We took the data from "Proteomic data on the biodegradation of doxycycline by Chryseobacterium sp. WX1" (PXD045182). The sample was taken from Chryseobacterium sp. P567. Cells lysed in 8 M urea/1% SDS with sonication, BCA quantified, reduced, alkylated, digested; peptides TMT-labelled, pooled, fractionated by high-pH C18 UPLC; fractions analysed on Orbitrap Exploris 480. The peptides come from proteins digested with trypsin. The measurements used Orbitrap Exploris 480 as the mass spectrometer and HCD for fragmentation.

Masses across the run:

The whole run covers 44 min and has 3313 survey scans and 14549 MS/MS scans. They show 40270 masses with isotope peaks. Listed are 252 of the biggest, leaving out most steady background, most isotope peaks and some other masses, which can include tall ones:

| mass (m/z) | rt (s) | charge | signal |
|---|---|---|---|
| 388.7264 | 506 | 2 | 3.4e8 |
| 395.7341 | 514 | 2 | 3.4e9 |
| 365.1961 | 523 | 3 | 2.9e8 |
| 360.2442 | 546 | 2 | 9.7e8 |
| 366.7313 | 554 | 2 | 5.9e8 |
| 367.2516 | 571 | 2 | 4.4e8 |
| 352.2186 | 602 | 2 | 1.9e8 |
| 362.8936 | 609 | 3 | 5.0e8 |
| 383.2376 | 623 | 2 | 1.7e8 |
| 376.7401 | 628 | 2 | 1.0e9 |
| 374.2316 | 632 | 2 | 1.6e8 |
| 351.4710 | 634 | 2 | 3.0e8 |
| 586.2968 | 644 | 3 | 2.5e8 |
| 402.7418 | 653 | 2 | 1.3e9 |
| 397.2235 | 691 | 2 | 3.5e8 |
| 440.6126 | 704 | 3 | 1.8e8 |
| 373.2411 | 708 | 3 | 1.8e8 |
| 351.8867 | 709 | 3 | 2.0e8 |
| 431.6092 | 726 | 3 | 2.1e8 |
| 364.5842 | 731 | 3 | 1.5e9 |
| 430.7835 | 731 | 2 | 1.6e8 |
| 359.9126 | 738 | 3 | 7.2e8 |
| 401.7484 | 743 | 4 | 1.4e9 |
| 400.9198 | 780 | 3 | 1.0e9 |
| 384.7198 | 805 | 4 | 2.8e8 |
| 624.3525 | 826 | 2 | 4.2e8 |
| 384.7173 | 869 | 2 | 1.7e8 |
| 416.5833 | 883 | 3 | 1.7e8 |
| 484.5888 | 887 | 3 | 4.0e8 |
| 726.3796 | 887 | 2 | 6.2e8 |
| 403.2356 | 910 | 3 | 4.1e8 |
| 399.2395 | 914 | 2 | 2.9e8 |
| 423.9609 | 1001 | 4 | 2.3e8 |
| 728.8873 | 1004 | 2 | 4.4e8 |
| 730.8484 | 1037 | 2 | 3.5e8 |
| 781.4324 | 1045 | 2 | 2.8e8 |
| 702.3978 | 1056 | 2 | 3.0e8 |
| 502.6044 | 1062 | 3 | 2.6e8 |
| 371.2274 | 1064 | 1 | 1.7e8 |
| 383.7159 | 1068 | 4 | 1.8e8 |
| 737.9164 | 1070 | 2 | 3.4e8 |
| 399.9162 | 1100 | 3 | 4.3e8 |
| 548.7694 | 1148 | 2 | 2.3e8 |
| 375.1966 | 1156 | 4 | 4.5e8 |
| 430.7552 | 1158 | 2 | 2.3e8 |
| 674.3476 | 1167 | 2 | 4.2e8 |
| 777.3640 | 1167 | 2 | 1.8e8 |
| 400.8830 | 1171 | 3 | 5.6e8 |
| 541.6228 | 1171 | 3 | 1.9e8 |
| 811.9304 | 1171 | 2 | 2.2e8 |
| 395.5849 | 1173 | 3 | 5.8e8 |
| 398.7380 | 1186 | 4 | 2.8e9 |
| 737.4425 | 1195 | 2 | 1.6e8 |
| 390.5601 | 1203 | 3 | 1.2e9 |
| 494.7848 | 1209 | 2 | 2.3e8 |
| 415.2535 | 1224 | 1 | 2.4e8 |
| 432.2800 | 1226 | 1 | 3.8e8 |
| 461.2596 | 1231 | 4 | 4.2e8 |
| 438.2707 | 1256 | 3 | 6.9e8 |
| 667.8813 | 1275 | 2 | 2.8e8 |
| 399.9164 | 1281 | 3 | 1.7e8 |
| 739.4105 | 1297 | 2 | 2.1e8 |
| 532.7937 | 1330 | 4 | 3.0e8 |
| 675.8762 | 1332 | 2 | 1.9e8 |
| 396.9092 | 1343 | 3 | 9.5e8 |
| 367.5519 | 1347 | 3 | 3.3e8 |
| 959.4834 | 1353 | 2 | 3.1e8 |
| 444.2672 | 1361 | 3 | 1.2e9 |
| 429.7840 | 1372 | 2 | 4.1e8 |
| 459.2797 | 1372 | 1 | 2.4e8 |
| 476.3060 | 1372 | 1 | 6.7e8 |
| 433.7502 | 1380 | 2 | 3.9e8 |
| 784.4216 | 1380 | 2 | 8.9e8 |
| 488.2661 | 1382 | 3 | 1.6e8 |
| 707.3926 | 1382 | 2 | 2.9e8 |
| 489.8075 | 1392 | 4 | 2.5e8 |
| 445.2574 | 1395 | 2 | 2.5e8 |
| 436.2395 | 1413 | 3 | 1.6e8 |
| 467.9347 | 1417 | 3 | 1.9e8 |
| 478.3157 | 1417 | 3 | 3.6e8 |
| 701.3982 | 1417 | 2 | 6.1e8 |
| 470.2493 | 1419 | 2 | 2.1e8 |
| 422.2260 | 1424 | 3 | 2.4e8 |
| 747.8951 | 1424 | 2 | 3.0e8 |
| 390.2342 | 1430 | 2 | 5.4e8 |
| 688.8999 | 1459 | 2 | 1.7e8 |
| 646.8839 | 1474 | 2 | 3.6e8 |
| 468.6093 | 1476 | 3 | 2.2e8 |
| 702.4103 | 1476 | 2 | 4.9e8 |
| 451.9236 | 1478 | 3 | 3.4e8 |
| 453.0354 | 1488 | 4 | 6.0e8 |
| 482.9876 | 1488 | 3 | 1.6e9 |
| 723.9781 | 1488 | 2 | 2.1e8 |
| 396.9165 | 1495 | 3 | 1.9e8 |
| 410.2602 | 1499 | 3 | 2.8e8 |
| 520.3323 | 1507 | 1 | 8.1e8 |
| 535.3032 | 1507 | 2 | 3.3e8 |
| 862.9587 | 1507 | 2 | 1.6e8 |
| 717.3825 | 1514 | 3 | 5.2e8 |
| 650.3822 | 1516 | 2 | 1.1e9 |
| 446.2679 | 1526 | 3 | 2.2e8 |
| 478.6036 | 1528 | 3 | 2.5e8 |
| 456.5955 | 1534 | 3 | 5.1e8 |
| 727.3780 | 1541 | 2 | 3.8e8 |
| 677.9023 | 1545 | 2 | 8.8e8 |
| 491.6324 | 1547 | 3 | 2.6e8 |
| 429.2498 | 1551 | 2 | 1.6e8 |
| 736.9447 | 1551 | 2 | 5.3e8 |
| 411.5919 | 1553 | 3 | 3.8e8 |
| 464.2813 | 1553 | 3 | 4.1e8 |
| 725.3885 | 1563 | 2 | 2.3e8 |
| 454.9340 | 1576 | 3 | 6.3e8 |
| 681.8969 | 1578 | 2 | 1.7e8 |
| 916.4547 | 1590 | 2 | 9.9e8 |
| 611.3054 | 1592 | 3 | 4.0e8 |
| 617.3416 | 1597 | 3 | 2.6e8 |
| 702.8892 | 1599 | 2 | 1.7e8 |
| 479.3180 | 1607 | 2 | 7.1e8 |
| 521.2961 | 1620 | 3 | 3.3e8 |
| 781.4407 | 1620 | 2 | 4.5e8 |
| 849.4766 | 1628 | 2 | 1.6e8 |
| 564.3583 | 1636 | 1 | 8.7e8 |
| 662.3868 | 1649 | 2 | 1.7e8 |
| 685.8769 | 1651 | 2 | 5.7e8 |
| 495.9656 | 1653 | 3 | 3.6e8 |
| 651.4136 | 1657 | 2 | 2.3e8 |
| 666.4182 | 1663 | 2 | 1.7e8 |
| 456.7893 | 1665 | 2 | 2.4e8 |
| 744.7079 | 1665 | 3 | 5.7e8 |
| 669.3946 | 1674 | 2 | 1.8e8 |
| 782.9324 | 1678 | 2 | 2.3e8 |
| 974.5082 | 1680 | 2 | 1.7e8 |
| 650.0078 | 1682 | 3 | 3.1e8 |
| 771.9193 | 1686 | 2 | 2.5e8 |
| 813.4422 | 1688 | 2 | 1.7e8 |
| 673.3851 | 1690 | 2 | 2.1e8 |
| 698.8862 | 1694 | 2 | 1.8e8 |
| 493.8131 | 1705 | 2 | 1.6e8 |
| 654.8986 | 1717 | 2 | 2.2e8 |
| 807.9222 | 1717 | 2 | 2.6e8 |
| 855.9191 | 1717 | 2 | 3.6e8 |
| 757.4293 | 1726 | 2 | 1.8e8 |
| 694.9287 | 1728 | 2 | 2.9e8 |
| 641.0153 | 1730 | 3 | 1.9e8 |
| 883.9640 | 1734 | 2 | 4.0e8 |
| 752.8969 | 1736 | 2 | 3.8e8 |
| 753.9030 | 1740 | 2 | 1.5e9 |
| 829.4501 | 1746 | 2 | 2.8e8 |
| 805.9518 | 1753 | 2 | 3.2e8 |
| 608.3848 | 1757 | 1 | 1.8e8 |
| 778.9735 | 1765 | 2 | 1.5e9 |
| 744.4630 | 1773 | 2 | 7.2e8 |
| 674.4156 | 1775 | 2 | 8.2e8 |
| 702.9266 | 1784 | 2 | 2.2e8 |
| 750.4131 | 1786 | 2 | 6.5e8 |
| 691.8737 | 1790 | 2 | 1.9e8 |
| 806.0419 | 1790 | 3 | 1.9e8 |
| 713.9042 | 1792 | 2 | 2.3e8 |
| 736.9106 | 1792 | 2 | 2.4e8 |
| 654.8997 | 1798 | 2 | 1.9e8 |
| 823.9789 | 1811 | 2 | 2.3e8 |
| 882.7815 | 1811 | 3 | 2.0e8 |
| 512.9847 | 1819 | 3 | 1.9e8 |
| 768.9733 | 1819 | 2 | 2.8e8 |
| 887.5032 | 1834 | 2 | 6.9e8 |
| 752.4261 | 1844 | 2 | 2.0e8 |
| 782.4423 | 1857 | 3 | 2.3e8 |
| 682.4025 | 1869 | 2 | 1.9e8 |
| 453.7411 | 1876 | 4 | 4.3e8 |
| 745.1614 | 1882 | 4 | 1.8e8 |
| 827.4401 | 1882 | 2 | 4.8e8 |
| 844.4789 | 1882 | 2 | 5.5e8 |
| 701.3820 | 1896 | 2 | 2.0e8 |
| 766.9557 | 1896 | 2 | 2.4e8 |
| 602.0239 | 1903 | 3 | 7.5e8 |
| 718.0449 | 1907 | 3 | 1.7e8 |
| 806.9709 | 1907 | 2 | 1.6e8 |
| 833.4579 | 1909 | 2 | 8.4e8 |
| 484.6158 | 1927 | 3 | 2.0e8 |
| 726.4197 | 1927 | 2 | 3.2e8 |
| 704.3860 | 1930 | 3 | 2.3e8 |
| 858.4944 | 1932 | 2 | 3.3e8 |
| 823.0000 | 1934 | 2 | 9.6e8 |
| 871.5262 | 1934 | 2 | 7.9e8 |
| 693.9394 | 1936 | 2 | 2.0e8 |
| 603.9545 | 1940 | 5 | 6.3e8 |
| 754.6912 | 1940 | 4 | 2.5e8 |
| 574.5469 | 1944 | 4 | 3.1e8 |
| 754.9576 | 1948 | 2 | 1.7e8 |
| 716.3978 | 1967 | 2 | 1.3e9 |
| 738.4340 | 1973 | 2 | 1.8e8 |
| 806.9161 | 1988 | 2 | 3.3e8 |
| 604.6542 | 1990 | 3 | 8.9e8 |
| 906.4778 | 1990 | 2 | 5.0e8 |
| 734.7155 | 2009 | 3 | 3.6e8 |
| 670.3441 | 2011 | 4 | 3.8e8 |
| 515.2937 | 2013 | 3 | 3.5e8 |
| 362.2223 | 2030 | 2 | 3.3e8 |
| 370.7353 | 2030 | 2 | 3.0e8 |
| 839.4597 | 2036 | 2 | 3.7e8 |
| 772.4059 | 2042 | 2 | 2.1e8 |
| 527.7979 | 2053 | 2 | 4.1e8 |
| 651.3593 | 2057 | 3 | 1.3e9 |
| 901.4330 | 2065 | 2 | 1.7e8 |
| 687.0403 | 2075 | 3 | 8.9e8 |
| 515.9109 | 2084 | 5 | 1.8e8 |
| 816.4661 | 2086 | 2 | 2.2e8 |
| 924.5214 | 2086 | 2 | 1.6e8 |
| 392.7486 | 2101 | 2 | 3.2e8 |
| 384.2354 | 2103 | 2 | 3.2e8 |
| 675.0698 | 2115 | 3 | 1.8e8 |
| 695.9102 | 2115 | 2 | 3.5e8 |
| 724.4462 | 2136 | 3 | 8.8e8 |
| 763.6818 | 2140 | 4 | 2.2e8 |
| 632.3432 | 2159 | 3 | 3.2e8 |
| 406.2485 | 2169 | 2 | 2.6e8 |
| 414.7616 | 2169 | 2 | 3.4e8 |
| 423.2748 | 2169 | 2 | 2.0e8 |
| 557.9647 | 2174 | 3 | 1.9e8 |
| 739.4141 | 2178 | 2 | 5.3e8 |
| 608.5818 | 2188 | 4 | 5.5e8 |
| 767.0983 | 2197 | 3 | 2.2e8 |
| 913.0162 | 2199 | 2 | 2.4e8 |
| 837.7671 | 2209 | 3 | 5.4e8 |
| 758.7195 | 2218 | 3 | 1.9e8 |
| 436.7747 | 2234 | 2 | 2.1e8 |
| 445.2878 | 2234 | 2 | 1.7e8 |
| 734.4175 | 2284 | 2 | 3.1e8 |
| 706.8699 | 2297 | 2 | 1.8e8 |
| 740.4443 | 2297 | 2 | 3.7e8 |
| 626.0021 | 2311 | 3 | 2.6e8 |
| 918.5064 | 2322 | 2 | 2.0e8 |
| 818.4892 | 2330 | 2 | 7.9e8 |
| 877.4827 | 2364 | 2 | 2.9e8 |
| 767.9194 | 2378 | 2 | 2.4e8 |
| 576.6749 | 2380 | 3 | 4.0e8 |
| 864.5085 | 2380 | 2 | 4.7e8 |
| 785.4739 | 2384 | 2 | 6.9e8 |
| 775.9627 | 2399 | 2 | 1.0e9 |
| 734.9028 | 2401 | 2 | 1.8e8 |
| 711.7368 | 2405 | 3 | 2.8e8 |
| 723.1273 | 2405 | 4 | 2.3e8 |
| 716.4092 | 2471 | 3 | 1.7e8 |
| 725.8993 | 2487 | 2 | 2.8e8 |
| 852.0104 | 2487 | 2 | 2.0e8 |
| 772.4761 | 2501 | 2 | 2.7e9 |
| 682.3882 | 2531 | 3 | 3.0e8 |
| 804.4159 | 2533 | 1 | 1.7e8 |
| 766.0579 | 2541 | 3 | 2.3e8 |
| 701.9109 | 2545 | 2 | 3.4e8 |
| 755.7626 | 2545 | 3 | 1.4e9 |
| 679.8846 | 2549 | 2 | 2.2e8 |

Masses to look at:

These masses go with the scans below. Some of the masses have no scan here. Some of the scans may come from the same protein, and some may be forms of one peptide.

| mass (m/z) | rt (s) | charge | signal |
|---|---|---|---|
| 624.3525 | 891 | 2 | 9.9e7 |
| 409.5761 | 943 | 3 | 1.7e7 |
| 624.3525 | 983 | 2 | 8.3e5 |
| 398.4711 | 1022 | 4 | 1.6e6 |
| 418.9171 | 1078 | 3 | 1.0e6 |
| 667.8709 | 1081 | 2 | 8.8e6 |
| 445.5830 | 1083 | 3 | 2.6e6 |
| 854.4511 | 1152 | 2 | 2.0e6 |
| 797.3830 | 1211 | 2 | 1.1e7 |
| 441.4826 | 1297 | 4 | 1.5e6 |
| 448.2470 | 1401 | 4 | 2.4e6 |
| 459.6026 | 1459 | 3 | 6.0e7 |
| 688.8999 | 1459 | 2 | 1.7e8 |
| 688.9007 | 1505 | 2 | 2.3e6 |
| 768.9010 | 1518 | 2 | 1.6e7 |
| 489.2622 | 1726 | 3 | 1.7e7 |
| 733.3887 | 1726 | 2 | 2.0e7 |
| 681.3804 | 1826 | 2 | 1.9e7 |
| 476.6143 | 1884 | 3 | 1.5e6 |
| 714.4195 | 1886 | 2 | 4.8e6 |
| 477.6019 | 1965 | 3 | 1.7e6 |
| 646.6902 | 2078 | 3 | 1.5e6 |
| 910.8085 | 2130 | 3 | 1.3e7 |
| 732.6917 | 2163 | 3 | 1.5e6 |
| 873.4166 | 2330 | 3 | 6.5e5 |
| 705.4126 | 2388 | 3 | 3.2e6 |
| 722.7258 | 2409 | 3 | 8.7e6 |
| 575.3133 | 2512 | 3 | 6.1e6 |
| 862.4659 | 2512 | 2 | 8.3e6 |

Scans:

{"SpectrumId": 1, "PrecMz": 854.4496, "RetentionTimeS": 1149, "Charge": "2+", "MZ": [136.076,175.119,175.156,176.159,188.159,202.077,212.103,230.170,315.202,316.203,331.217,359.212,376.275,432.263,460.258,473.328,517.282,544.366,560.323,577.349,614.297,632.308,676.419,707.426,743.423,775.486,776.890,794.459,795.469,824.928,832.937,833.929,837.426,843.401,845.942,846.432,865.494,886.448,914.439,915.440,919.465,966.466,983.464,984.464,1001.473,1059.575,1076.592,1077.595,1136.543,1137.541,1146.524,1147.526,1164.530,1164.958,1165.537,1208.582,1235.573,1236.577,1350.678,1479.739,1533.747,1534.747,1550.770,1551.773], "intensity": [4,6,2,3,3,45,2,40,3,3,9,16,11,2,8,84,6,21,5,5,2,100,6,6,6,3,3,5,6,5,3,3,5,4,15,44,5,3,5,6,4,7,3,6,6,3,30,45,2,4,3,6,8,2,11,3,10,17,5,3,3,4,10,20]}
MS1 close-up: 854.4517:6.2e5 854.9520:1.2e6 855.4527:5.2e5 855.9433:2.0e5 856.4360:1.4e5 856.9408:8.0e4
Top hit: [TMT6plex]-ETGDPNASYAPK[TMT6plex], 99%
Annotation: 376.275 -> y1 | 473.328 -> y2 | 544.366 -> y3 | 707.426 -> y4 | 794.459 -> y5 | 865.494 -> y6 | 1076.592 -> y8 | 359.212 -> b1 | 460.258 -> b2 | 517.282 -> b3 | 632.308 -> b4 | 843.401 -> b6 | 914.439 -> b7 | 1001.473 -> b8 | 1164.530 -> b9 | 1235.573 -> b10 | 614.297 -> b4-H2O | 983.464 -> b8-H2O | 1146.524 -> b9-H2O | 331.217 -> a1 | 432.263 -> a2 | 886.448 -> a7 | 1136.543 -> a9 | 845.942 -> precursor-NH3++ | 212.103 -> int. PN | 136.076 -> immonium Y | 230.170 -> cleaved tag | 915.440 -> b7 isotope | 1165.537 -> b9 isotope

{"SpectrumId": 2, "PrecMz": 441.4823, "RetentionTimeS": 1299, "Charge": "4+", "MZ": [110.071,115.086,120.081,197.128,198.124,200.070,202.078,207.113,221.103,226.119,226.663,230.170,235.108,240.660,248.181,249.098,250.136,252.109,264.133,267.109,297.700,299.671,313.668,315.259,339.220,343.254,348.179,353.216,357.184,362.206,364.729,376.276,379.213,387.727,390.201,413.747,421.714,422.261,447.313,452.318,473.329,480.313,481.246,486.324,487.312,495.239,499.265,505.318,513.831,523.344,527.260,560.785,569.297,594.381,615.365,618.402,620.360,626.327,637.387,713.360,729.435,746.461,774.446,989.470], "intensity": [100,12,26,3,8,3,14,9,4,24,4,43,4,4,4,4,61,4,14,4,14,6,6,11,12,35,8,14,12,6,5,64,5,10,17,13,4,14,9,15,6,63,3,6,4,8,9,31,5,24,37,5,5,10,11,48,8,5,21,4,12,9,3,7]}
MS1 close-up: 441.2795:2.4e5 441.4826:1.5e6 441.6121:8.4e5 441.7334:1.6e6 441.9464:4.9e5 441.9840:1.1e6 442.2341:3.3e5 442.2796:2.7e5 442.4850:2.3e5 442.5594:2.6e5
Top hit: [TMT6plex]-C[Carbamidomethyl]HVSFEHNFK[TMT6plex], 99%
Annotation: 376.276 -> y1 | 523.344 -> y2 | 637.387 -> y3 | 774.446 -> y4 | 387.727 -> y4++ | 569.297 -> y7++ | 390.201 -> b1 | 527.260 -> b2 | 264.133 -> b2++ | 626.327 -> b3 | 313.668 -> b3++ | 713.360 -> b4 | 357.184 -> b4++ | 989.470 -> b6 | 495.239 -> b6++ | 620.360 -> y3-NH3 | 379.213 -> y4-NH3++ | 560.785 -> y7-NH3++ | 348.179 -> b4-H2O++ | 421.714 -> b5-H2O++ | 362.206 -> a1 | 499.265 -> a2 | 207.113 -> int. SF-CO | 235.108 -> int. SF | 249.098 -> int. EH-H2O | 252.109 -> int. HN | 267.109 -> int. EH | 110.071 -> immonium H | 120.081 -> immonium F | 230.170 -> cleaved tag

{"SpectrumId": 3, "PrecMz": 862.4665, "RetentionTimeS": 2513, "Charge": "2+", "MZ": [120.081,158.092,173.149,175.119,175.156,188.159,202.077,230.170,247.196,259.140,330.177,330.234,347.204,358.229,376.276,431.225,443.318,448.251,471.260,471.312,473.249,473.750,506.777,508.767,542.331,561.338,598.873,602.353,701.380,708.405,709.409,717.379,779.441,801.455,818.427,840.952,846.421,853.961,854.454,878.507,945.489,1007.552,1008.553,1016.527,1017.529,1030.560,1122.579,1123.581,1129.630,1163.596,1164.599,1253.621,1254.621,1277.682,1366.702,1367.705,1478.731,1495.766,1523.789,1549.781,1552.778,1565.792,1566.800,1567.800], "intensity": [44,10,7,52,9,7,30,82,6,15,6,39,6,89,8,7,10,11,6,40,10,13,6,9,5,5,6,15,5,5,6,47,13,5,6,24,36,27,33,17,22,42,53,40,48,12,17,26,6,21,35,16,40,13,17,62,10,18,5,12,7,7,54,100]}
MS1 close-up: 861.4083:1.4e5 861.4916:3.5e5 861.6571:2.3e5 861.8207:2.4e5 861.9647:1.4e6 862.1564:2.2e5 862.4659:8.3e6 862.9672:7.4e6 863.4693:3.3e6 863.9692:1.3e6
Top hit: [TMT6plex]-QLMDEVAFITATR, 99%
Annotation: 175.119 -> y1 | 347.204 -> y3 | 448.251 -> y4 | 561.338 -> y5 | 708.405 -> y6 | 779.441 -> y7 | 878.507 -> y8 | 1007.552 -> y9 | 1122.579 -> y10 | 1253.621 -> y11 | 1366.702 -> y12 | 358.229 -> b1 | 471.312 -> b2 | 602.353 -> b3 | 717.379 -> b4 | 846.421 -> b5 | 945.489 -> b6 | 1016.527 -> b7 | 1163.596 -> b8 | 158.092 -> y1-NH3 | 259.140 -> y2-NH3 | 330.177 -> y3-NH3 | 431.225 -> y4-NH3 | 330.234 -> a1 | 443.318 -> a2 | 818.427 -> a5 | 120.081 -> immonium F | 230.170 -> cleaved tag | 1008.553 -> y9 isotope | 1017.529 -> b7 isotope

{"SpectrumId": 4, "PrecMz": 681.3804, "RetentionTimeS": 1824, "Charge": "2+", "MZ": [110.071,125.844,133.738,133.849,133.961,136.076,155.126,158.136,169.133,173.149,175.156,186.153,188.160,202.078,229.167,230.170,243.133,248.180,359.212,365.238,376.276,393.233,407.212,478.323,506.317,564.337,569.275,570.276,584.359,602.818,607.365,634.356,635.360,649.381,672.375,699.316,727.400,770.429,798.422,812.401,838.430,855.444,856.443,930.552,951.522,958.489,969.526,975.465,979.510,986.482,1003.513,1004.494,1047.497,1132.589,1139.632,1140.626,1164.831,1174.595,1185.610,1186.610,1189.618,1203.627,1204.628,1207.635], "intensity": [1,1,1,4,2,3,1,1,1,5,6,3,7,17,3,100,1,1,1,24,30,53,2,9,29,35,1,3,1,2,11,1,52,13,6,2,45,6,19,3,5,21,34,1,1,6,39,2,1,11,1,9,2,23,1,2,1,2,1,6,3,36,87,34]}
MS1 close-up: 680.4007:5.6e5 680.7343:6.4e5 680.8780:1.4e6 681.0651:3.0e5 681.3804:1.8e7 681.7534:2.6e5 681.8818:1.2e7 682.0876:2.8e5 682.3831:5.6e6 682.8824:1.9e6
Top hit: [TMT6plex]-YLEYGMK[TMT6plex], 90%
Annotation: 376.276 -> y1 | 564.337 -> y3 | 727.400 -> y4 | 856.443 -> y5 | 969.526 -> y6 | 393.233 -> b1 | 506.317 -> b2 | 635.360 -> b3 | 798.422 -> b4 | 855.444 -> b5 | 986.482 -> b6 | 838.430 -> y5-H2O | 951.522 -> y6-H2O | 365.238 -> a1 | 478.323 -> a2 | 607.365 -> a3 | 770.429 -> a4 | 958.489 -> a6 | 672.375 -> precursor-H2O++ | 243.133 -> int. LE | 136.076 -> immonium Y | 230.170 -> cleaved tag

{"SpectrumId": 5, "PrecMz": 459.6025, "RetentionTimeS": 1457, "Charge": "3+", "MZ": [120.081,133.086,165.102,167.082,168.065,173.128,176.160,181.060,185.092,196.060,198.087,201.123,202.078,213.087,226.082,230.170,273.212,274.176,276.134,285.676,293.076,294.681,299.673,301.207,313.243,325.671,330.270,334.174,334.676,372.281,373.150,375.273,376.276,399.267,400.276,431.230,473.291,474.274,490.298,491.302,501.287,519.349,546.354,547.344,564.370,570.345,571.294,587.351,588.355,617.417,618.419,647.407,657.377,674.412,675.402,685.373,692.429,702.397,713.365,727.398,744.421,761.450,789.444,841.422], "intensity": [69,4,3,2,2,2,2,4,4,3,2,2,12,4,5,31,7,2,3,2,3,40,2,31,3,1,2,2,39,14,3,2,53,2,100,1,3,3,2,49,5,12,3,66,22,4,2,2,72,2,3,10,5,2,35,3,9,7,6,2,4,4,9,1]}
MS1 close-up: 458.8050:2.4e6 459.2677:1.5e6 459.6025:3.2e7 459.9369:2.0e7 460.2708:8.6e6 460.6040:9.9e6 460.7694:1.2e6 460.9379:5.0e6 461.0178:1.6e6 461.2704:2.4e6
Top hit: [TMT6plex]-AVFQNPDK[TMT6plex], 99%
Annotation: 376.276 -> y1 | 491.302 -> y2 | 588.355 -> y3 | 294.681 -> y3++ | 702.397 -> y4 | 301.207 -> b1 | 400.276 -> b2 | 547.344 -> b3 | 675.402 -> b4 | 789.444 -> b5 | 473.291 -> y2-H2O | 474.274 -> y2-NH3 | 570.345 -> y3-H2O | 285.676 -> y3-H2O++ | 685.373 -> y4-NH3 | 273.212 -> a1 | 372.281 -> a2 | 519.349 -> a3 | 647.407 -> a4 | 761.450 -> a5 | 185.092 -> int. PD-CO | 213.087 -> int. PD | 276.134 -> int. FQ | 120.081 -> immonium F | 230.170 -> cleaved tag

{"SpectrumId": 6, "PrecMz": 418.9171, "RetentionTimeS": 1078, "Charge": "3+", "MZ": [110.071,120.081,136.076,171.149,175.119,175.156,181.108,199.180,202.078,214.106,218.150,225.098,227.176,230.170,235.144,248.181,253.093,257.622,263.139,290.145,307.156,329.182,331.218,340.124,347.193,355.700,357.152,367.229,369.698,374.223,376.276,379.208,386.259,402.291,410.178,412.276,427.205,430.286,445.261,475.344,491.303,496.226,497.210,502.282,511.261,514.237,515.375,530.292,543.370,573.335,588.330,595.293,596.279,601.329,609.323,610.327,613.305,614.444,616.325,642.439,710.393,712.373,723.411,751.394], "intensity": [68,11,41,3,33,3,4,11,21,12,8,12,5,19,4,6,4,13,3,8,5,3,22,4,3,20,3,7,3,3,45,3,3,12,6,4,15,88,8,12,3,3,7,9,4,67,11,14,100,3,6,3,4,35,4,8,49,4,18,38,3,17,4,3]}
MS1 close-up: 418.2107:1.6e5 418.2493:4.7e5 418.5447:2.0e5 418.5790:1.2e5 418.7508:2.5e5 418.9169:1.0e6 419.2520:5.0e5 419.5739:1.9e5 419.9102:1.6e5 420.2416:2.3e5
Top hit: [TMT6plex]-TVIVVSHDR, 60%; else [TMT6plex]-TVVIVSHDR, 15%
Annotation, taking the likeliest candidate: 175.119 -> y1 | 290.145 -> y2 | 427.205 -> y3 | 214.106 -> y3++ | 514.237 -> y4 | 257.622 -> y4++ | 613.305 -> y5 | 307.156 -> y5++ | 712.373 -> y6 | 331.218 -> b1 | 430.286 -> b2 | 543.370 -> b3 | 642.439 -> b4 | 410.178 -> y3-NH3 | 496.226 -> y4-H2O | 497.210 -> y4-NH3 | 595.293 -> y5-H2O | 596.279 -> y5-NH3 | 412.276 -> b2-H2O | 402.291 -> a2 | 515.375 -> a3 | 614.444 -> a4 | 225.098 -> int. SH | 253.093 -> int. HD | 340.124 -> int. SHD | 110.071 -> immonium H | 230.170 -> cleaved tag

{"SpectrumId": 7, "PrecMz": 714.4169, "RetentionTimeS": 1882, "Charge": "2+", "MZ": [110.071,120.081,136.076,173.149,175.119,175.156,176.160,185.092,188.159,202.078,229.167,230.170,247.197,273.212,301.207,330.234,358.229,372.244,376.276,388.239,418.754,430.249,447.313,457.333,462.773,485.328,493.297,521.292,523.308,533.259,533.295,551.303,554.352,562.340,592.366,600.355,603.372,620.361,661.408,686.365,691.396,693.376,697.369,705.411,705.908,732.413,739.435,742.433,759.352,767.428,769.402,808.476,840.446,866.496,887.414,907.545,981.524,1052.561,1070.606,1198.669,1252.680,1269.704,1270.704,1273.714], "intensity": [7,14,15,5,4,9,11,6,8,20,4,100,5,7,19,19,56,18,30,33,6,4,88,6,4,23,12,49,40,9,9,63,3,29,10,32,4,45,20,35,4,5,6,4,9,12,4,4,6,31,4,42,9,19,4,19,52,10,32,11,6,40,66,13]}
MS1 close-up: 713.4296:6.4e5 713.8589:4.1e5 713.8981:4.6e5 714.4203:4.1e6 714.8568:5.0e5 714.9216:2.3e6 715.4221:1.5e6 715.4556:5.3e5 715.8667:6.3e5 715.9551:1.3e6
Top hit: [TMT6plex]-QYVFVDAK[TMT6plex], 99%
Annotation: 376.276 -> y1 | 447.313 -> y2 | 562.340 -> y3 | 661.408 -> y4 | 808.476 -> y5 | 907.545 -> y6 | 1070.606 -> y7 | 358.229 -> b1 | 521.292 -> b2 | 620.361 -> b3 | 767.428 -> b4 | 866.496 -> b5 | 981.524 -> b6 | 1052.561 -> b7 | 330.234 -> a1 | 493.297 -> a2 | 592.366 -> a3 | 739.435 -> a4 | 705.411 -> precursor-H2O++ | 705.908 -> precursor-NH3++ | 120.081 -> immonium F | 136.076 -> immonium Y | 230.170 -> cleaved tag

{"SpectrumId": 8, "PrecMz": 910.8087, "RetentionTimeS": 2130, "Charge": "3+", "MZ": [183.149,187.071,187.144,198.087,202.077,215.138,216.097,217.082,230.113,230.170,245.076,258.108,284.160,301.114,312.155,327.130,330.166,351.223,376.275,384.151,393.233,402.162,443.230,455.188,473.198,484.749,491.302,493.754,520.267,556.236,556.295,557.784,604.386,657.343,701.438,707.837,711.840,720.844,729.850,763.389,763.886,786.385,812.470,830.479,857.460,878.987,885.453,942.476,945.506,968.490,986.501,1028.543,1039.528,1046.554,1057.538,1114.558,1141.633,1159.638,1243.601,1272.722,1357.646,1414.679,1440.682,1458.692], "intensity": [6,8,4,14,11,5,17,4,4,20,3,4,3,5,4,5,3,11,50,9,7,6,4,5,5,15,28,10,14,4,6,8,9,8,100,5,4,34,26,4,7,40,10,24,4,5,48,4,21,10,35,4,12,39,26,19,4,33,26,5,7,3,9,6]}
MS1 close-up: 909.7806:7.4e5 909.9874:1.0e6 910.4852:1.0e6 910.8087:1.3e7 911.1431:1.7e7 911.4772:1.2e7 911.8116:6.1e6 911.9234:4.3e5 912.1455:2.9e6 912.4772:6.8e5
Top hit: [TMT6plex]-YYTEVTAGENTIITDEPIDK[TMT6plex], 99%
Annotation: 376.275 -> y1 | 491.302 -> y2 | 604.386 -> y3 | 701.438 -> y4 | 351.223 -> y4++ | 830.479 -> y5 | 945.506 -> y6 | 1046.554 -> y7 | 1159.638 -> y8 | 1272.722 -> y9 | 393.233 -> b1 | 556.295 -> b2 | 657.343 -> b3 | 786.385 -> b4 | 885.453 -> b5 | 986.501 -> b6 | 1057.538 -> b7 | 1114.558 -> b8 | 1243.601 -> b9 | 1357.646 -> b10 | 1458.692 -> b11 | 812.470 -> y5-H2O | 1028.543 -> y7-H2O | 1141.633 -> y8-H2O | 968.490 -> b6-H2O | 1039.528 -> b7-H2O | 1440.682 -> b11-H2O | 857.460 -> a5 | 187.071 -> int. GE | 187.144 -> int. TI-CO | 198.087 -> int. NT-H2O | 215.138 -> int. TI | 216.097 -> int. NT | 217.082 -> int. TD | 230.113 -> int. TAG | 245.076 -> int. DE | 258.108 -> int. AGE | 301.114 -> int. GEN | 312.155 -> int. TEV-H2O | 330.166 -> int. TEV | 402.162 -> int. GENT | 230.170 -> cleaved tag

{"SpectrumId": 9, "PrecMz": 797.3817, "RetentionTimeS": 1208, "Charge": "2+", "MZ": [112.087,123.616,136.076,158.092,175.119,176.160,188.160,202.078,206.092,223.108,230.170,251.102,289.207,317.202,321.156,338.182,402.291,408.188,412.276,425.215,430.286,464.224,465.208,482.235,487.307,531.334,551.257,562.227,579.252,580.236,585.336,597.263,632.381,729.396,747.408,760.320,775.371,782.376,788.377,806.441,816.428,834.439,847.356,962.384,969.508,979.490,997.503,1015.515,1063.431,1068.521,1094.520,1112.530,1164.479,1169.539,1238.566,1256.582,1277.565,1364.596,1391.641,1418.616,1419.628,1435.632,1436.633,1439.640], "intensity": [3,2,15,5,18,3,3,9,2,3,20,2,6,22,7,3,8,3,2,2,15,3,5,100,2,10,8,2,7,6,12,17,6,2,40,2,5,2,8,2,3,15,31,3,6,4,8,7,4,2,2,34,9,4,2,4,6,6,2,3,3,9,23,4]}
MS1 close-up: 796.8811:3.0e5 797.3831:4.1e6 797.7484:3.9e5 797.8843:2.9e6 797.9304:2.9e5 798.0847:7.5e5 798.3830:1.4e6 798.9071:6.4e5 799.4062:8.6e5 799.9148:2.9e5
Top hit: [TMT6plex]-SITTDSYN[Deamidated]GSYR, 99%
Annotation: 175.119 -> y1 | 338.182 -> y2 | 425.215 -> y3 | 482.235 -> y4 | 597.263 -> y5 | 760.320 -> y6 | 847.356 -> y7 | 962.384 -> y8 | 1063.431 -> y9 | 1164.479 -> y10 | 1277.565 -> y11 | 317.202 -> b1 | 430.286 -> b2 | 531.334 -> b3 | 632.381 -> b4 | 747.408 -> b5 | 834.439 -> b6 | 997.503 -> b7 | 1112.530 -> b8 | 1256.582 -> b10 | 158.092 -> y1-NH3 | 321.156 -> y2-NH3 | 408.188 -> y3-NH3 | 464.224 -> y4-H2O | 465.208 -> y4-NH3 | 579.252 -> y5-H2O | 580.236 -> y5-NH3 | 412.276 -> b2-H2O | 729.396 -> b5-H2O | 816.428 -> b6-H2O | 979.490 -> b7-H2O | 1094.520 -> b8-H2O | 1238.566 -> b10-H2O | 289.207 -> a1 | 402.291 -> a2 | 806.441 -> a6 | 969.508 -> a7 | 788.377 -> precursor-H2O++ | 223.108 -> int. SY-CO | 251.102 -> int. SY | 112.087 -> immonium R-NH3 | 136.076 -> immonium Y | 230.170 -> cleaved tag

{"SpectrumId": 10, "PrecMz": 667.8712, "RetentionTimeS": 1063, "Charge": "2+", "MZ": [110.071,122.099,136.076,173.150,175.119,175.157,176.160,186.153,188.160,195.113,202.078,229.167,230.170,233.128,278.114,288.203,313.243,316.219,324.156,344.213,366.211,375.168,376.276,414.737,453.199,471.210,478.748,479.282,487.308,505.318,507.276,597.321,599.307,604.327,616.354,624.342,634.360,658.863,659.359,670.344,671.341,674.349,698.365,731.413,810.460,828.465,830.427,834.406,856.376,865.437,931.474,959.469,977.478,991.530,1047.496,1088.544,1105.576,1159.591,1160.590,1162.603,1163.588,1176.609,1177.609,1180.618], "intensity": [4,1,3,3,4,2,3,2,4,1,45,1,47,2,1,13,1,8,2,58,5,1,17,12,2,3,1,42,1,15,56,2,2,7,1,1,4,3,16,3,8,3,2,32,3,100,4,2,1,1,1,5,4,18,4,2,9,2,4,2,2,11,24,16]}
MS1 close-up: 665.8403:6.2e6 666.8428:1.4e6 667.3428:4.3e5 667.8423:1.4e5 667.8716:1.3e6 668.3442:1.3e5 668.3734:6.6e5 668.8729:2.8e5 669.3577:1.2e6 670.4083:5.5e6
Top hit: [TMT6plex]-NYPPEEK[TMT6plex], 90%
Annotation: 376.276 -> y1 | 505.318 -> y2 | 634.360 -> y3 | 731.413 -> y4 | 366.211 -> y4++ | 828.465 -> y5 | 414.737 -> y5++ | 991.530 -> y6 | 344.213 -> b1 | 507.276 -> b2 | 604.327 -> b3 | 830.427 -> b5 | 959.469 -> b6 | 487.308 -> y2-H2O | 616.354 -> y3-H2O | 810.460 -> y5-H2O | 316.219 -> a1 | 479.282 -> a2 | 931.474 -> a6 | 658.863 -> precursor-H2O++ | 659.359 -> precursor-NH3++ | 195.113 -> int. PP | 324.156 -> int. PPE | 453.199 -> int. PPEE | 136.076 -> immonium Y | 230.170 -> cleaved tag

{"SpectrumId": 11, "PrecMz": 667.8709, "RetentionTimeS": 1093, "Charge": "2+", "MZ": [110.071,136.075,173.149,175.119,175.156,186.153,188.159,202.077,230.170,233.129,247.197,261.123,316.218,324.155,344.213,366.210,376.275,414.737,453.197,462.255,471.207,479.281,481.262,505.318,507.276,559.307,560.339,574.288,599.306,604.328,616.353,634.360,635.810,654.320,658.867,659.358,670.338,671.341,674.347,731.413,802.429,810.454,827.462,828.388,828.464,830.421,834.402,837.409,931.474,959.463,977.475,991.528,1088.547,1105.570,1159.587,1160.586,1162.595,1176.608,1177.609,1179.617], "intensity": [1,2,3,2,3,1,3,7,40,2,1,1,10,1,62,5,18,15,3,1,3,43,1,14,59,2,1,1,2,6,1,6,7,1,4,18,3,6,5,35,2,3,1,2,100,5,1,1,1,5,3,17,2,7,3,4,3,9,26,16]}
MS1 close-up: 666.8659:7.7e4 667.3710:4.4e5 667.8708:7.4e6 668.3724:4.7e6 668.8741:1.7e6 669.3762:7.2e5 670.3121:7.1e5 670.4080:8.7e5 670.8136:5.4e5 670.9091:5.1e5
The same precursor as scan 10. Shared peaks include scan 10's y1, y2, y3, y4, y4++, y5, y5++ and y6.
Top hit: [TMT6plex]-NYPPEEK[TMT6plex], 90%
Annotation: 376.275 -> y1 | 505.318 -> y2 | 634.360 -> y3 | 731.413 -> y4 | 366.210 -> y4++ | 828.464 -> y5 | 414.737 -> y5++ | 991.528 -> y6 | 344.213 -> b1 | 507.276 -> b2 | 604.328 -> b3 | 830.421 -> b5 | 959.463 -> b6 | 616.353 -> y3-H2O | 810.454 -> y5-H2O | 316.218 -> a1 | 479.281 -> a2 | 802.429 -> a5 | 931.474 -> a6 | 658.867 -> precursor-H2O++ | 659.358 -> precursor-NH3++ | 233.129 -> int. YP-CO | 261.123 -> int. YP | 324.155 -> int. PPE | 453.197 -> int. PPEE | 136.075 -> immonium Y | 230.170 -> cleaved tag

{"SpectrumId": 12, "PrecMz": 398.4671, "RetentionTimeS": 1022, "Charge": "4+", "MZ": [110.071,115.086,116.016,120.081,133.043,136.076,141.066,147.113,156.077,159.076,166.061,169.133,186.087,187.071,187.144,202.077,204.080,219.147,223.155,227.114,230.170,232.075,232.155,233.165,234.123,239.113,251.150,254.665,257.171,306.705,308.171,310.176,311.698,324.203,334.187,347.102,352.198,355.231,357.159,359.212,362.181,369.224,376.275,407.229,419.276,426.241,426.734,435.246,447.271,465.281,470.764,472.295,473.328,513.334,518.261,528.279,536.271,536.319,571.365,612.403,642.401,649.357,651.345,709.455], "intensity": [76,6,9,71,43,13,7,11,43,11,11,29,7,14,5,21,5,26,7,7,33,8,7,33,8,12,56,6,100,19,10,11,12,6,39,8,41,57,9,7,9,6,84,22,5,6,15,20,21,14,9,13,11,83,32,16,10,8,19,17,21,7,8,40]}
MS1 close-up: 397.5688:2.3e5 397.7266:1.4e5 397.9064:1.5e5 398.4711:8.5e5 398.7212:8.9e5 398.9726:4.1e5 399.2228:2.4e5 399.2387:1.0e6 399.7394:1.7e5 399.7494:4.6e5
Top hit: LHTIADAC[Carbamidomethyl]PVHK[TMT6plex], 90%
Annotation: 376.275 -> y1 | 513.334 -> y2 | 257.171 -> y2++ | 612.403 -> y3 | 306.705 -> y3++ | 709.455 -> y4 | 355.231 -> y4++ | 435.246 -> y5++ | 470.764 -> y6++ | 528.279 -> y7++ | 251.150 -> b2 | 352.198 -> b3 | 465.281 -> b4 | 536.319 -> b5 | 651.345 -> b6 | 426.734 -> y5-NH3++ | 334.187 -> b3-H2O | 447.271 -> b4-H2O | 223.155 -> a2 | 324.203 -> a3 | 159.076 -> int. AD-CO | 187.071 -> int. AD | 204.080 -> int. AC[Carbamidomethyl]-CO | 232.075 -> int. AC[Carbamidomethyl] | 239.113 -> int. HT | 347.102 -> int. DAC[Carbamidomethyl] | 357.159 -> int. C[Carbamidomethyl]PV | 110.071 -> immonium H | 133.043 -> immonium C(cam) | 230.170 -> cleaved tag

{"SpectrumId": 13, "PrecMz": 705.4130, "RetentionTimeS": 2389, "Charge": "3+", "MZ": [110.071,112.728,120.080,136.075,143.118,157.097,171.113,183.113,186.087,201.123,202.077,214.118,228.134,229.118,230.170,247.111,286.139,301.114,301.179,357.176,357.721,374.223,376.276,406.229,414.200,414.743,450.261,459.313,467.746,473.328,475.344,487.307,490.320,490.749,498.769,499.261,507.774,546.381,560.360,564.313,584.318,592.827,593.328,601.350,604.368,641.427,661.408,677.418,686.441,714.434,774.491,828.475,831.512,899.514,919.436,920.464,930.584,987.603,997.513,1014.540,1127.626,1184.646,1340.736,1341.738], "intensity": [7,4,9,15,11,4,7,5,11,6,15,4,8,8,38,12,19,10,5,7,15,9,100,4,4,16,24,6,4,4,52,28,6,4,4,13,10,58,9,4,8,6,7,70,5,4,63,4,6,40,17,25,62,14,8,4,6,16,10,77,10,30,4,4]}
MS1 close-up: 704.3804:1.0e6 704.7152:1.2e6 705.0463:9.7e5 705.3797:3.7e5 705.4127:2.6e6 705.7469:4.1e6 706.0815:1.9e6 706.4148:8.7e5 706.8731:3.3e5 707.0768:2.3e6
Top hit: [TMT6plex]-SGINLNADLGVGLDAVK[TMT6plex], 99%
Annotation: 376.276 -> y1 | 475.344 -> y2 | 546.381 -> y3 | 661.408 -> y4 | 774.491 -> y5 | 831.512 -> y6 | 930.584 -> y7 | 987.603 -> y8 | 374.223 -> b2 | 487.307 -> b3 | 601.350 -> b4 | 714.434 -> b5 | 828.475 -> b6 | 899.514 -> b7 | 1014.540 -> b8 | 1127.626 -> b9 | 1184.646 -> b10 | 1340.736 -> b12 | 584.318 -> b4-NH3 | 997.513 -> b8-NH3 | 459.313 -> a3 | 686.441 -> a5 | 143.118 -> int. GI-CO | 157.097 -> int. GV | 171.113 -> int. GI | 186.087 -> int. NA | 201.123 -> int. DL-CO | 214.118 -> int. GVG | 228.134 -> int. IN | 229.118 -> int. DL | 286.139 -> int. DLG | 301.114 -> int. NAD | 357.176 -> int. ADLG | 414.200 -> int. LNAD | 230.170 -> cleaved tag | 1341.738 -> b12 isotope

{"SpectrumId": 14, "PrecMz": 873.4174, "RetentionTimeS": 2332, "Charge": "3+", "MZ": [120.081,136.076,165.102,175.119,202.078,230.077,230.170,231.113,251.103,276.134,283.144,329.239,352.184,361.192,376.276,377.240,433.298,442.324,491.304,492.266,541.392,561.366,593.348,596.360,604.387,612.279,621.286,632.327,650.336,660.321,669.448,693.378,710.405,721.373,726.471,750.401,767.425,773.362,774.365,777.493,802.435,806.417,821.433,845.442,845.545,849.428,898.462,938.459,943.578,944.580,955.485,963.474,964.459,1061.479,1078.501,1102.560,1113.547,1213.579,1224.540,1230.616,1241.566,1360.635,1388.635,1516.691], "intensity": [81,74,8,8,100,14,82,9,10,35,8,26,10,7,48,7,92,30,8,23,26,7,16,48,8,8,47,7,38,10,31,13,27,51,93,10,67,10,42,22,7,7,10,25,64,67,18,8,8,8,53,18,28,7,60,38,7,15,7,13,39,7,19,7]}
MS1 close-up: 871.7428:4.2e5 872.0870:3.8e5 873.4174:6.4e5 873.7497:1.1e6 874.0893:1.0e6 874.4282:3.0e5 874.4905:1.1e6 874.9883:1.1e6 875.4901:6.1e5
Top hit: [TMT6plex]-FDGTAQN[Deamidated]NYFQFGMGNYGK[TMT6plex], 60%; else [TMT6plex]-FDGTAQNN[Deamidated]YFQFGMGNYGK[TMT6plex], 35%
Annotation, taking the likeliest candidate: 376.276 -> y1 | 433.298 -> y2 | 596.360 -> y3 | 710.405 -> y4 | 767.425 -> y5 | 898.462 -> y6 | 955.485 -> y7 | 1102.560 -> y8 | 1230.616 -> y9 | 377.240 -> b1 | 492.266 -> b2 | 650.336 -> b4 | 721.373 -> b5 | 849.428 -> b6 | 964.459 -> b7 | 1078.501 -> b8 | 1241.566 -> b9 | 1388.635 -> b10 | 1516.691 -> b11 | 693.378 -> y4-NH3 | 750.401 -> y5-NH3 | 938.459 -> y7-NH3 | 1213.579 -> y9-NH3 | 632.327 -> b4-H2O | 1061.479 -> b8-NH3 | 1224.540 -> b9-NH3 | 821.433 -> a6 | 1360.635 -> a10 | 230.077 -> int. N[Deamidated]N | 276.134 -> int. FQ | 120.081 -> immonium F | 136.076 -> immonium Y | 230.170 -> cleaved tag

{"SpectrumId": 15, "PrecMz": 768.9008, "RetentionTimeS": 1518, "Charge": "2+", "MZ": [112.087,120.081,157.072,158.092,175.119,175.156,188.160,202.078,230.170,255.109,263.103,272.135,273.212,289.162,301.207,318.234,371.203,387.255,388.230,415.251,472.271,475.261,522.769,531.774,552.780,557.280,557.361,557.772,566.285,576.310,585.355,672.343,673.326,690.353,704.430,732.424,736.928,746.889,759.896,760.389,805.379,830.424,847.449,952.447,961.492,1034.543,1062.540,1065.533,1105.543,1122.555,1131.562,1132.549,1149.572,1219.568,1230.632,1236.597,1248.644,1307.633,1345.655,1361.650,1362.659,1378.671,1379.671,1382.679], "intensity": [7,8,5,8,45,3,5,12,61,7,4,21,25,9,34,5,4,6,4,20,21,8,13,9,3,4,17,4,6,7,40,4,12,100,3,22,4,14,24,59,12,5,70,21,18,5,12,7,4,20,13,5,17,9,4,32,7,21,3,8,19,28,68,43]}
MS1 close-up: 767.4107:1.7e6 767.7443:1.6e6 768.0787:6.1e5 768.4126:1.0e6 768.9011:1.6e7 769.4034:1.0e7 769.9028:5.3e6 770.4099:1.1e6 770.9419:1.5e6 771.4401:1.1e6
Top hit: [TMT6plex]-ANGLFDNTSVNR, 99%
Annotation: 175.119 -> y1 | 289.162 -> y2 | 388.230 -> y3 | 475.261 -> y4 | 576.310 -> y5 | 690.353 -> y6 | 805.379 -> y7 | 952.447 -> y8 | 1065.533 -> y9 | 1122.555 -> y10 | 1236.597 -> y11 | 301.207 -> b1 | 415.251 -> b2 | 472.271 -> b3 | 585.355 -> b4 | 732.424 -> b5 | 847.449 -> b6 | 961.492 -> b7 | 1062.540 -> b8 | 1149.572 -> b9 | 1248.644 -> b10 | 158.092 -> y1-NH3 | 272.135 -> y2-NH3 | 371.203 -> y3-NH3 | 672.343 -> y6-H2O | 673.326 -> y6-NH3 | 552.780 -> y10-H2O++ | 1219.568 -> y11-NH3 | 830.424 -> b6-NH3 | 1131.562 -> b9-H2O | 1132.549 -> b9-NH3 | 1230.632 -> b10-H2O | 1345.655 -> b11-NH3 | 273.212 -> a1 | 387.255 -> a2 | 557.361 -> a4 | 704.430 -> a5 | 1034.543 -> a8 | 759.896 -> precursor-H2O++ | 760.389 -> precursor-NH3++ | 263.103 -> int. FD | 112.087 -> immonium R-NH3 | 120.081 -> immonium F | 230.170 -> cleaved tag

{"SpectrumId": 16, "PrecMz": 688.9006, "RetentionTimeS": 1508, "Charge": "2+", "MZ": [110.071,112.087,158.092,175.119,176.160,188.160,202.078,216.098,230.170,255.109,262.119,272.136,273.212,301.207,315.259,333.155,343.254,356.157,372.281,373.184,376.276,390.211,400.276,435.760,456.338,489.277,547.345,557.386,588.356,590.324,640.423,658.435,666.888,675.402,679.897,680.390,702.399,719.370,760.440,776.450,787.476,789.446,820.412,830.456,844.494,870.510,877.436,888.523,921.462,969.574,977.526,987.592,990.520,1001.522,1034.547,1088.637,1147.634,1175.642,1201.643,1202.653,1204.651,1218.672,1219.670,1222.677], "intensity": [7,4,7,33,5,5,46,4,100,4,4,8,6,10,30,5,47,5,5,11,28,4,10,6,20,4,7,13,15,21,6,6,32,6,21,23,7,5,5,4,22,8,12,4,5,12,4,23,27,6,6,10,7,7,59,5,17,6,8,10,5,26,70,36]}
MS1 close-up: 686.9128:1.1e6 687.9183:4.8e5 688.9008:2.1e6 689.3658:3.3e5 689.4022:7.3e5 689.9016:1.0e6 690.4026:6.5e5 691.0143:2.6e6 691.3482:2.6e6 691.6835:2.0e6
The same neutral mass as scan 5, in a different charge state. Recurring here: that scan's b1, b2, b3, b4, b5, y1, y3 and y4.
Top hit: [TMT6plex]-AVFQNPDK[TMT6plex], 98%
Annotation: 376.276 -> y1 | 588.356 -> y3 | 702.399 -> y4 | 830.456 -> y5 | 977.526 -> y6 | 301.207 -> b1 | 400.276 -> b2 | 547.345 -> b3 | 675.402 -> b4 | 789.446 -> b5 | 1001.522 -> b7 | 273.212 -> a1 | 372.281 -> a2 | 679.897 -> precursor-H2O++ | 680.390 -> precursor-NH3++ | 230.170 -> cleaved tag

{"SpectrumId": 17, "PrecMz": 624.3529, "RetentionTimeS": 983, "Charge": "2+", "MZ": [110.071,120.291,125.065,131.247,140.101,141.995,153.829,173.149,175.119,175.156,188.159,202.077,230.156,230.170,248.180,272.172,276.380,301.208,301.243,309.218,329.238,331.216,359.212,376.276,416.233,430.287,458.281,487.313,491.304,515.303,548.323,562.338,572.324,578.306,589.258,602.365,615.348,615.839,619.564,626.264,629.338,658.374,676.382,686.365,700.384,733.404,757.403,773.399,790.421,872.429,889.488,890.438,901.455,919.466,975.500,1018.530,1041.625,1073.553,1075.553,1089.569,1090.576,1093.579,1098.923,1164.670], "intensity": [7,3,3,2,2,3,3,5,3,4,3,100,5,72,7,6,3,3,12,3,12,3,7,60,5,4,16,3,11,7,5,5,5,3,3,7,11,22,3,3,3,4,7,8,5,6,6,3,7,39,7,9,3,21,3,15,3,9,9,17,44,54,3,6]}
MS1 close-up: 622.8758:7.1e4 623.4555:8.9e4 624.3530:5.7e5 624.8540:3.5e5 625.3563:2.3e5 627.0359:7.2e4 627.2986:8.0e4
Top hit: [TMT6plex]-EGVNAGDK[TMT6plex], 90%
Annotation: 376.276 -> y1 | 491.304 -> y2 | 548.323 -> y3 | 733.404 -> y5 | 889.488 -> y7 | 359.212 -> b1 | 416.233 -> b2 | 515.303 -> b3 | 700.384 -> b5 | 757.403 -> b6 | 872.429 -> b7 | 331.216 -> a1 | 615.348 -> precursor-H2O++ | 615.839 -> precursor-NH3++ | 230.170 -> cleaved tag

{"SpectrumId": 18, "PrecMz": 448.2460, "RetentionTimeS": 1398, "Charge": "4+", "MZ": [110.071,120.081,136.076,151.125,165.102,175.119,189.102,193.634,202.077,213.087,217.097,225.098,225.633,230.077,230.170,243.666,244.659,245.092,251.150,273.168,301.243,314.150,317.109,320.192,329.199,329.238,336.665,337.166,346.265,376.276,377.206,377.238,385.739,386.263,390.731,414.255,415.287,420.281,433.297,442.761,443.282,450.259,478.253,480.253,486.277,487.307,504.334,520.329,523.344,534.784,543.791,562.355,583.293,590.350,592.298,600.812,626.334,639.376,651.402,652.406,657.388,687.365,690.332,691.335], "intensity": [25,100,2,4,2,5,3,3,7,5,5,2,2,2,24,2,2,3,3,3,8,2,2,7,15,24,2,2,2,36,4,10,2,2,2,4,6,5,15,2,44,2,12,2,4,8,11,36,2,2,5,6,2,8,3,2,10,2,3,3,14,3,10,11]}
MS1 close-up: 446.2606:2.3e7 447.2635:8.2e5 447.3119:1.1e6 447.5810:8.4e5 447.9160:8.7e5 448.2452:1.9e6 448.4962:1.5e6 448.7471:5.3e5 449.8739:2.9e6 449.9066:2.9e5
Top hit: [TMT6plex]-VNFNDSNLHSGK[TMT6plex], 99%
Annotation: 376.276 -> y1 | 433.297 -> y2 | 520.329 -> y3 | 657.388 -> y4 | 329.199 -> y4++ | 385.739 -> y5++ | 442.761 -> y6++ | 486.277 -> y7++ | 543.791 -> y8++ | 600.812 -> y9++ | 329.238 -> b1 | 443.282 -> b2 | 590.350 -> b3 | 639.376 -> y4-H2O | 320.192 -> y4-H2O++ | 534.784 -> y8-H2O++ | 592.298 -> y9-NH3++ | 687.365 -> b4-NH3 | 301.243 -> a1 | 415.287 -> a2 | 562.355 -> a3 | 225.098 -> int. HS | 230.077 -> int. ND | 251.150 -> int. LH | 317.109 -> int. NDS | 110.071 -> immonium H | 120.081 -> immonium F | 230.170 -> cleaved tag

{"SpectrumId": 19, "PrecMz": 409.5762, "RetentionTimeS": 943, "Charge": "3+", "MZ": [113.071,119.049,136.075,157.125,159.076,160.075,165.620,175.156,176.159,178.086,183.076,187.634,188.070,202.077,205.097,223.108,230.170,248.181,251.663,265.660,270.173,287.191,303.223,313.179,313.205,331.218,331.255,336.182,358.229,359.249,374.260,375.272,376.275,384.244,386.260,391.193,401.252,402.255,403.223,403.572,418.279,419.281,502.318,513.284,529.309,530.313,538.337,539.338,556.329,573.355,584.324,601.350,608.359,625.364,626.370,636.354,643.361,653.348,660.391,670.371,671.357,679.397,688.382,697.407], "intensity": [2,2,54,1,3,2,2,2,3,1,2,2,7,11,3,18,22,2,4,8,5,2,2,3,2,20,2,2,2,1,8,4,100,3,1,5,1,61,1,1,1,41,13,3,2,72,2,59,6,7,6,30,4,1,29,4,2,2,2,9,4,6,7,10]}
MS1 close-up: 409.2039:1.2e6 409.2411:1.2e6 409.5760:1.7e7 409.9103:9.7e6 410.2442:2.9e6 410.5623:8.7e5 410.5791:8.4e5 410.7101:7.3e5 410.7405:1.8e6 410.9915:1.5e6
Top hit: [TMT6plex]-TAQASYK[TMT6plex], 99%
Annotation: 376.275 -> y1 | 539.338 -> y2 | 270.173 -> y2++ | 626.370 -> y3 | 697.407 -> y4 | 331.218 -> b1 | 402.255 -> b2 | 530.313 -> b3 | 601.350 -> b4 | 688.382 -> b5 | 359.249 -> y1-NH3 | 608.359 -> y3-H2O | 679.397 -> y4-H2O | 384.244 -> b2-H2O | 513.284 -> b3-NH3 | 584.324 -> b4-NH3 | 670.371 -> b5-H2O | 671.357 -> b5-NH3 | 303.223 -> a1 | 374.260 -> a2 | 502.318 -> a3 | 573.355 -> a4 | 660.391 -> a5 | 403.572 -> precursor-H2O+++ | 159.076 -> int. AS | 136.075 -> immonium Y | 230.170 -> cleaved tag

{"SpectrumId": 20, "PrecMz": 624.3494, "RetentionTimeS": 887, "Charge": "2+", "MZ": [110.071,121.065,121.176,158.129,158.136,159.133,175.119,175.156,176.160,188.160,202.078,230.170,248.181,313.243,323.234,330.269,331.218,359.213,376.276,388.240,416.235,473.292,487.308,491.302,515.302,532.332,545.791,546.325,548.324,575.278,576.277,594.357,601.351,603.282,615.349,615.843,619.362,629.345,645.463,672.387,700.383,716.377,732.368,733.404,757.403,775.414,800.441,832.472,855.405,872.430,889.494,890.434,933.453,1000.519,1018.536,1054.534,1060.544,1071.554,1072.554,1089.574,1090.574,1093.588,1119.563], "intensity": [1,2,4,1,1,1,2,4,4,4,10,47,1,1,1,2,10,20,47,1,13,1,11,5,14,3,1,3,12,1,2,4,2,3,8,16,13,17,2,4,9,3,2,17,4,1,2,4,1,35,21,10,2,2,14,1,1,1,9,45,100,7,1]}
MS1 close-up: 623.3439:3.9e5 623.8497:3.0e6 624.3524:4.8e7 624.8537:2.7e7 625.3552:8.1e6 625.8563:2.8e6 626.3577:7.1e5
The same precursor as scan 17, but 2 min earlier. The peaks in common include that scan's b5, b6, b7, y1, y2, y3, y5 and y7.
Top hit: [TMT6plex]-EGVNAGDK[TMT6plex], 90%
Annotation: 376.276 -> y1 | 491.302 -> y2 | 548.324 -> y3 | 619.362 -> y4 | 733.404 -> y5 | 832.472 -> y6 | 889.494 -> y7 | 359.213 -> b1 | 416.235 -> b2 | 515.302 -> b3 | 629.345 -> b4 | 700.383 -> b5 | 757.403 -> b6 | 872.430 -> b7 | 473.292 -> y2-H2O | 601.351 -> y4-H2O | 716.377 -> y5-NH3 | 855.405 -> b7-NH3 | 331.218 -> a1 | 388.240 -> a2 | 487.308 -> a3 | 672.387 -> a5 | 615.349 -> precursor-H2O++ | 615.843 -> precursor-NH3++ | 230.170 -> cleaved tag

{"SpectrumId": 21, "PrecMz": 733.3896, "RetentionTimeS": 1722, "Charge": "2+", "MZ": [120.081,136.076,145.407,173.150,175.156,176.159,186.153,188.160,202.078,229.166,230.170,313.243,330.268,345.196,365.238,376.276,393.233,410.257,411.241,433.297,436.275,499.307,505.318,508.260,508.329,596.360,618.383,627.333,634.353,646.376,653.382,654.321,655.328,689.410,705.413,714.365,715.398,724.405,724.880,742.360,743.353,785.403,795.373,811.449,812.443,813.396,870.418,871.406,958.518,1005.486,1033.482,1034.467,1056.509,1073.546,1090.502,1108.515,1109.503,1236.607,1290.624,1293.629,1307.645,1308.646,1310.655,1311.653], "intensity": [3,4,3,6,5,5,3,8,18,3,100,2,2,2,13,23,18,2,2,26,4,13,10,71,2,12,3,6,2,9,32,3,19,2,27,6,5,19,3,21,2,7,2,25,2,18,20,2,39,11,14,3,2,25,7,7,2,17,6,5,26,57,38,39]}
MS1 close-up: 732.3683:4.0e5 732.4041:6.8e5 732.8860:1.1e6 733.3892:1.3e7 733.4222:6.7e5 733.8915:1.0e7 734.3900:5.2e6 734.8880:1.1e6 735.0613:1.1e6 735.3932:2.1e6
Top hit: [TMT6plex]-YDFSAGYGK[TMT6plex], 99%
Annotation: 376.276 -> y1 | 433.297 -> y2 | 596.360 -> y3 | 653.382 -> y4 | 811.449 -> y6 | 958.518 -> y7 | 1073.546 -> y8 | 393.233 -> b1 | 508.260 -> b2 | 655.328 -> b3 | 742.360 -> b4 | 813.396 -> b5 | 870.418 -> b6 | 1033.482 -> b7 | 1090.502 -> b8 | 365.238 -> a1 | 627.333 -> a3 | 714.365 -> a4 | 785.403 -> a5 | 1005.486 -> a7 | 724.880 -> precursor-NH3++ | 120.081 -> immonium F | 136.076 -> immonium Y | 230.170 -> cleaved tag

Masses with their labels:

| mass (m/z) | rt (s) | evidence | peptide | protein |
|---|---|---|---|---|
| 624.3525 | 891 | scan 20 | [TMT6plex]-EGVNAGDK[TMT6plex] | Efflux RND transporter periplasmic adaptor subunit (A0A411DRV0) |
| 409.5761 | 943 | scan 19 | [TMT6plex]-TAQASYK[TMT6plex] | Efflux RND transporter periplasmic adaptor subunit (A0A411DRV0) |
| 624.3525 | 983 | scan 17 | [TMT6plex]-EGVNAGDK[TMT6plex] | Efflux RND transporter periplasmic adaptor subunit (A0A411DRV0) |
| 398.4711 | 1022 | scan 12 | LHTIADAC[Carbamidomethyl]PVHK[TMT6plex] | OsmC family peroxiredoxin (A0A411DQ17) |
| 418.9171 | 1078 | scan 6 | [TMT6plex]-TVIVVSHDR (uncertain) | - |
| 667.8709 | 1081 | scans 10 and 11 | [TMT6plex]-NYPPEEK[TMT6plex] | TonB-dependent receptor (A0A411DH30) |
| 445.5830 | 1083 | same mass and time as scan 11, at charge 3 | [TMT6plex]-NYPPEEK[TMT6plex] | TonB-dependent receptor (A0A411DH30) |
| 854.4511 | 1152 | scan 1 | [TMT6plex]-ETGDPNASYAPK[TMT6plex] | Neutral metalloproteinase (A0A411DK83) |
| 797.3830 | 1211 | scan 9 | [TMT6plex]-SITTDSYN[Deamidated]GSYR | Neutral metalloproteinase (A0A411DK83) |
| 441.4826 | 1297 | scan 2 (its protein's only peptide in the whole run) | [TMT6plex]-C[Carbamidomethyl]HVSFEHNFK[TMT6plex] | histidine kinase (A0A411DSM4) (rests on one peptide) |
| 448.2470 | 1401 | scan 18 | [TMT6plex]-VNFNDSNLHSGK[TMT6plex] | ABC-F family ATP-binding cassette domain-containing protein (A0A411DR09) |
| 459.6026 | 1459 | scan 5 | [TMT6plex]-AVFQNPDK[TMT6plex] | Efflux RND transporter periplasmic adaptor subunit (A0A411DRV0) |
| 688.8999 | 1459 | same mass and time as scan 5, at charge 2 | [TMT6plex]-AVFQNPDK[TMT6plex] | Efflux RND transporter periplasmic adaptor subunit (A0A411DRV0) |
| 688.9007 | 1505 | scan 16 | [TMT6plex]-AVFQNPDK[TMT6plex] | Efflux RND transporter periplasmic adaptor subunit (A0A411DRV0) |
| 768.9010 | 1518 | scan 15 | [TMT6plex]-ANGLFDNTSVNR | a variant or close relative of TonB-dependent receptor (A0A411DH30) |
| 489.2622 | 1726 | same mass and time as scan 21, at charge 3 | [TMT6plex]-YDFSAGYGK[TMT6plex] | TonB-dependent receptor (A0A411DH30) |
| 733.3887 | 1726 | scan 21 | [TMT6plex]-YDFSAGYGK[TMT6plex] | TonB-dependent receptor (A0A411DH30) |
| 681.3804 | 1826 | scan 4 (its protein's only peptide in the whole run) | [TMT6plex]-YLEYGMK[TMT6plex] | kdsB (rests on one peptide) |
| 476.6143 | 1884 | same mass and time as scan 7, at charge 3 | [TMT6plex]-QYVFVDAK[TMT6plex] | Neutral metalloproteinase (A0A411DK83) |
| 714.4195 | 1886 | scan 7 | [TMT6plex]-QYVFVDAK[TMT6plex] | Neutral metalloproteinase (A0A411DK83) |
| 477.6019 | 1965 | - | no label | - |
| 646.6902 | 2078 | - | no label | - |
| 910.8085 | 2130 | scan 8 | [TMT6plex]-YYTEVTAGENTIITDEPIDK[TMT6plex] | OsmC family peroxiredoxin (A0A411DQ17) |
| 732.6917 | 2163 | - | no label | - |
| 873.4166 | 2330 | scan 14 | [TMT6plex]-FDGTAQN[Deamidated]NYFQFGMGNYGK[TMT6plex] (site uncertain) | TonB-dependent receptor (A0A411DH30) |
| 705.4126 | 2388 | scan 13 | [TMT6plex]-SGINLNADLGVGLDAVK[TMT6plex] | TonB-dependent receptor (A0A411DH30) |
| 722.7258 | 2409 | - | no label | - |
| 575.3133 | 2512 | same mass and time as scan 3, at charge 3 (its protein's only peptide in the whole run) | [TMT6plex]-QLMDEVAFITATR | Acyl-CoA thioesterase (A0A411DIX3) (rests on one peptide) |
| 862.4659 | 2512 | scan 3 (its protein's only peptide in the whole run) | [TMT6plex]-QLMDEVAFITATR | Acyl-CoA thioesterase (A0A411DIX3) (rests on one peptide) |

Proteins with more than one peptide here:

- Scans 1, 7 and 9: 3 peptides of Neutral metalloproteinase (EU348_06000, A0A411DK83, Chryseobacterium indologenes). These scans cover residues 159-170, 204-211 and 240-251 of its 650 residues.
- Scans 5, 16, 17, 19 and 20: 3 peptides of Efflux RND transporter periplasmic adaptor subunit (EU348_18565, A0A411DRV0, Chryseobacterium indologenes). These scans cover residues 144-150, 272-279 and 343-350 of its 373 residues.
- Scans 8 and 12: 2 peptides of OsmC family peroxiredoxin (EU348_15305, A0A411DQ17, Chryseobacterium indologenes). These scans cover residues 14-33 and 107-118 of its 131 residues.
- Scans 10, 11, 13, 14, 15 and 21: 5 peptides of TonB-dependent receptor (EU348_00040, A0A411DH30, Chryseobacterium indologenes) or of its close relatives.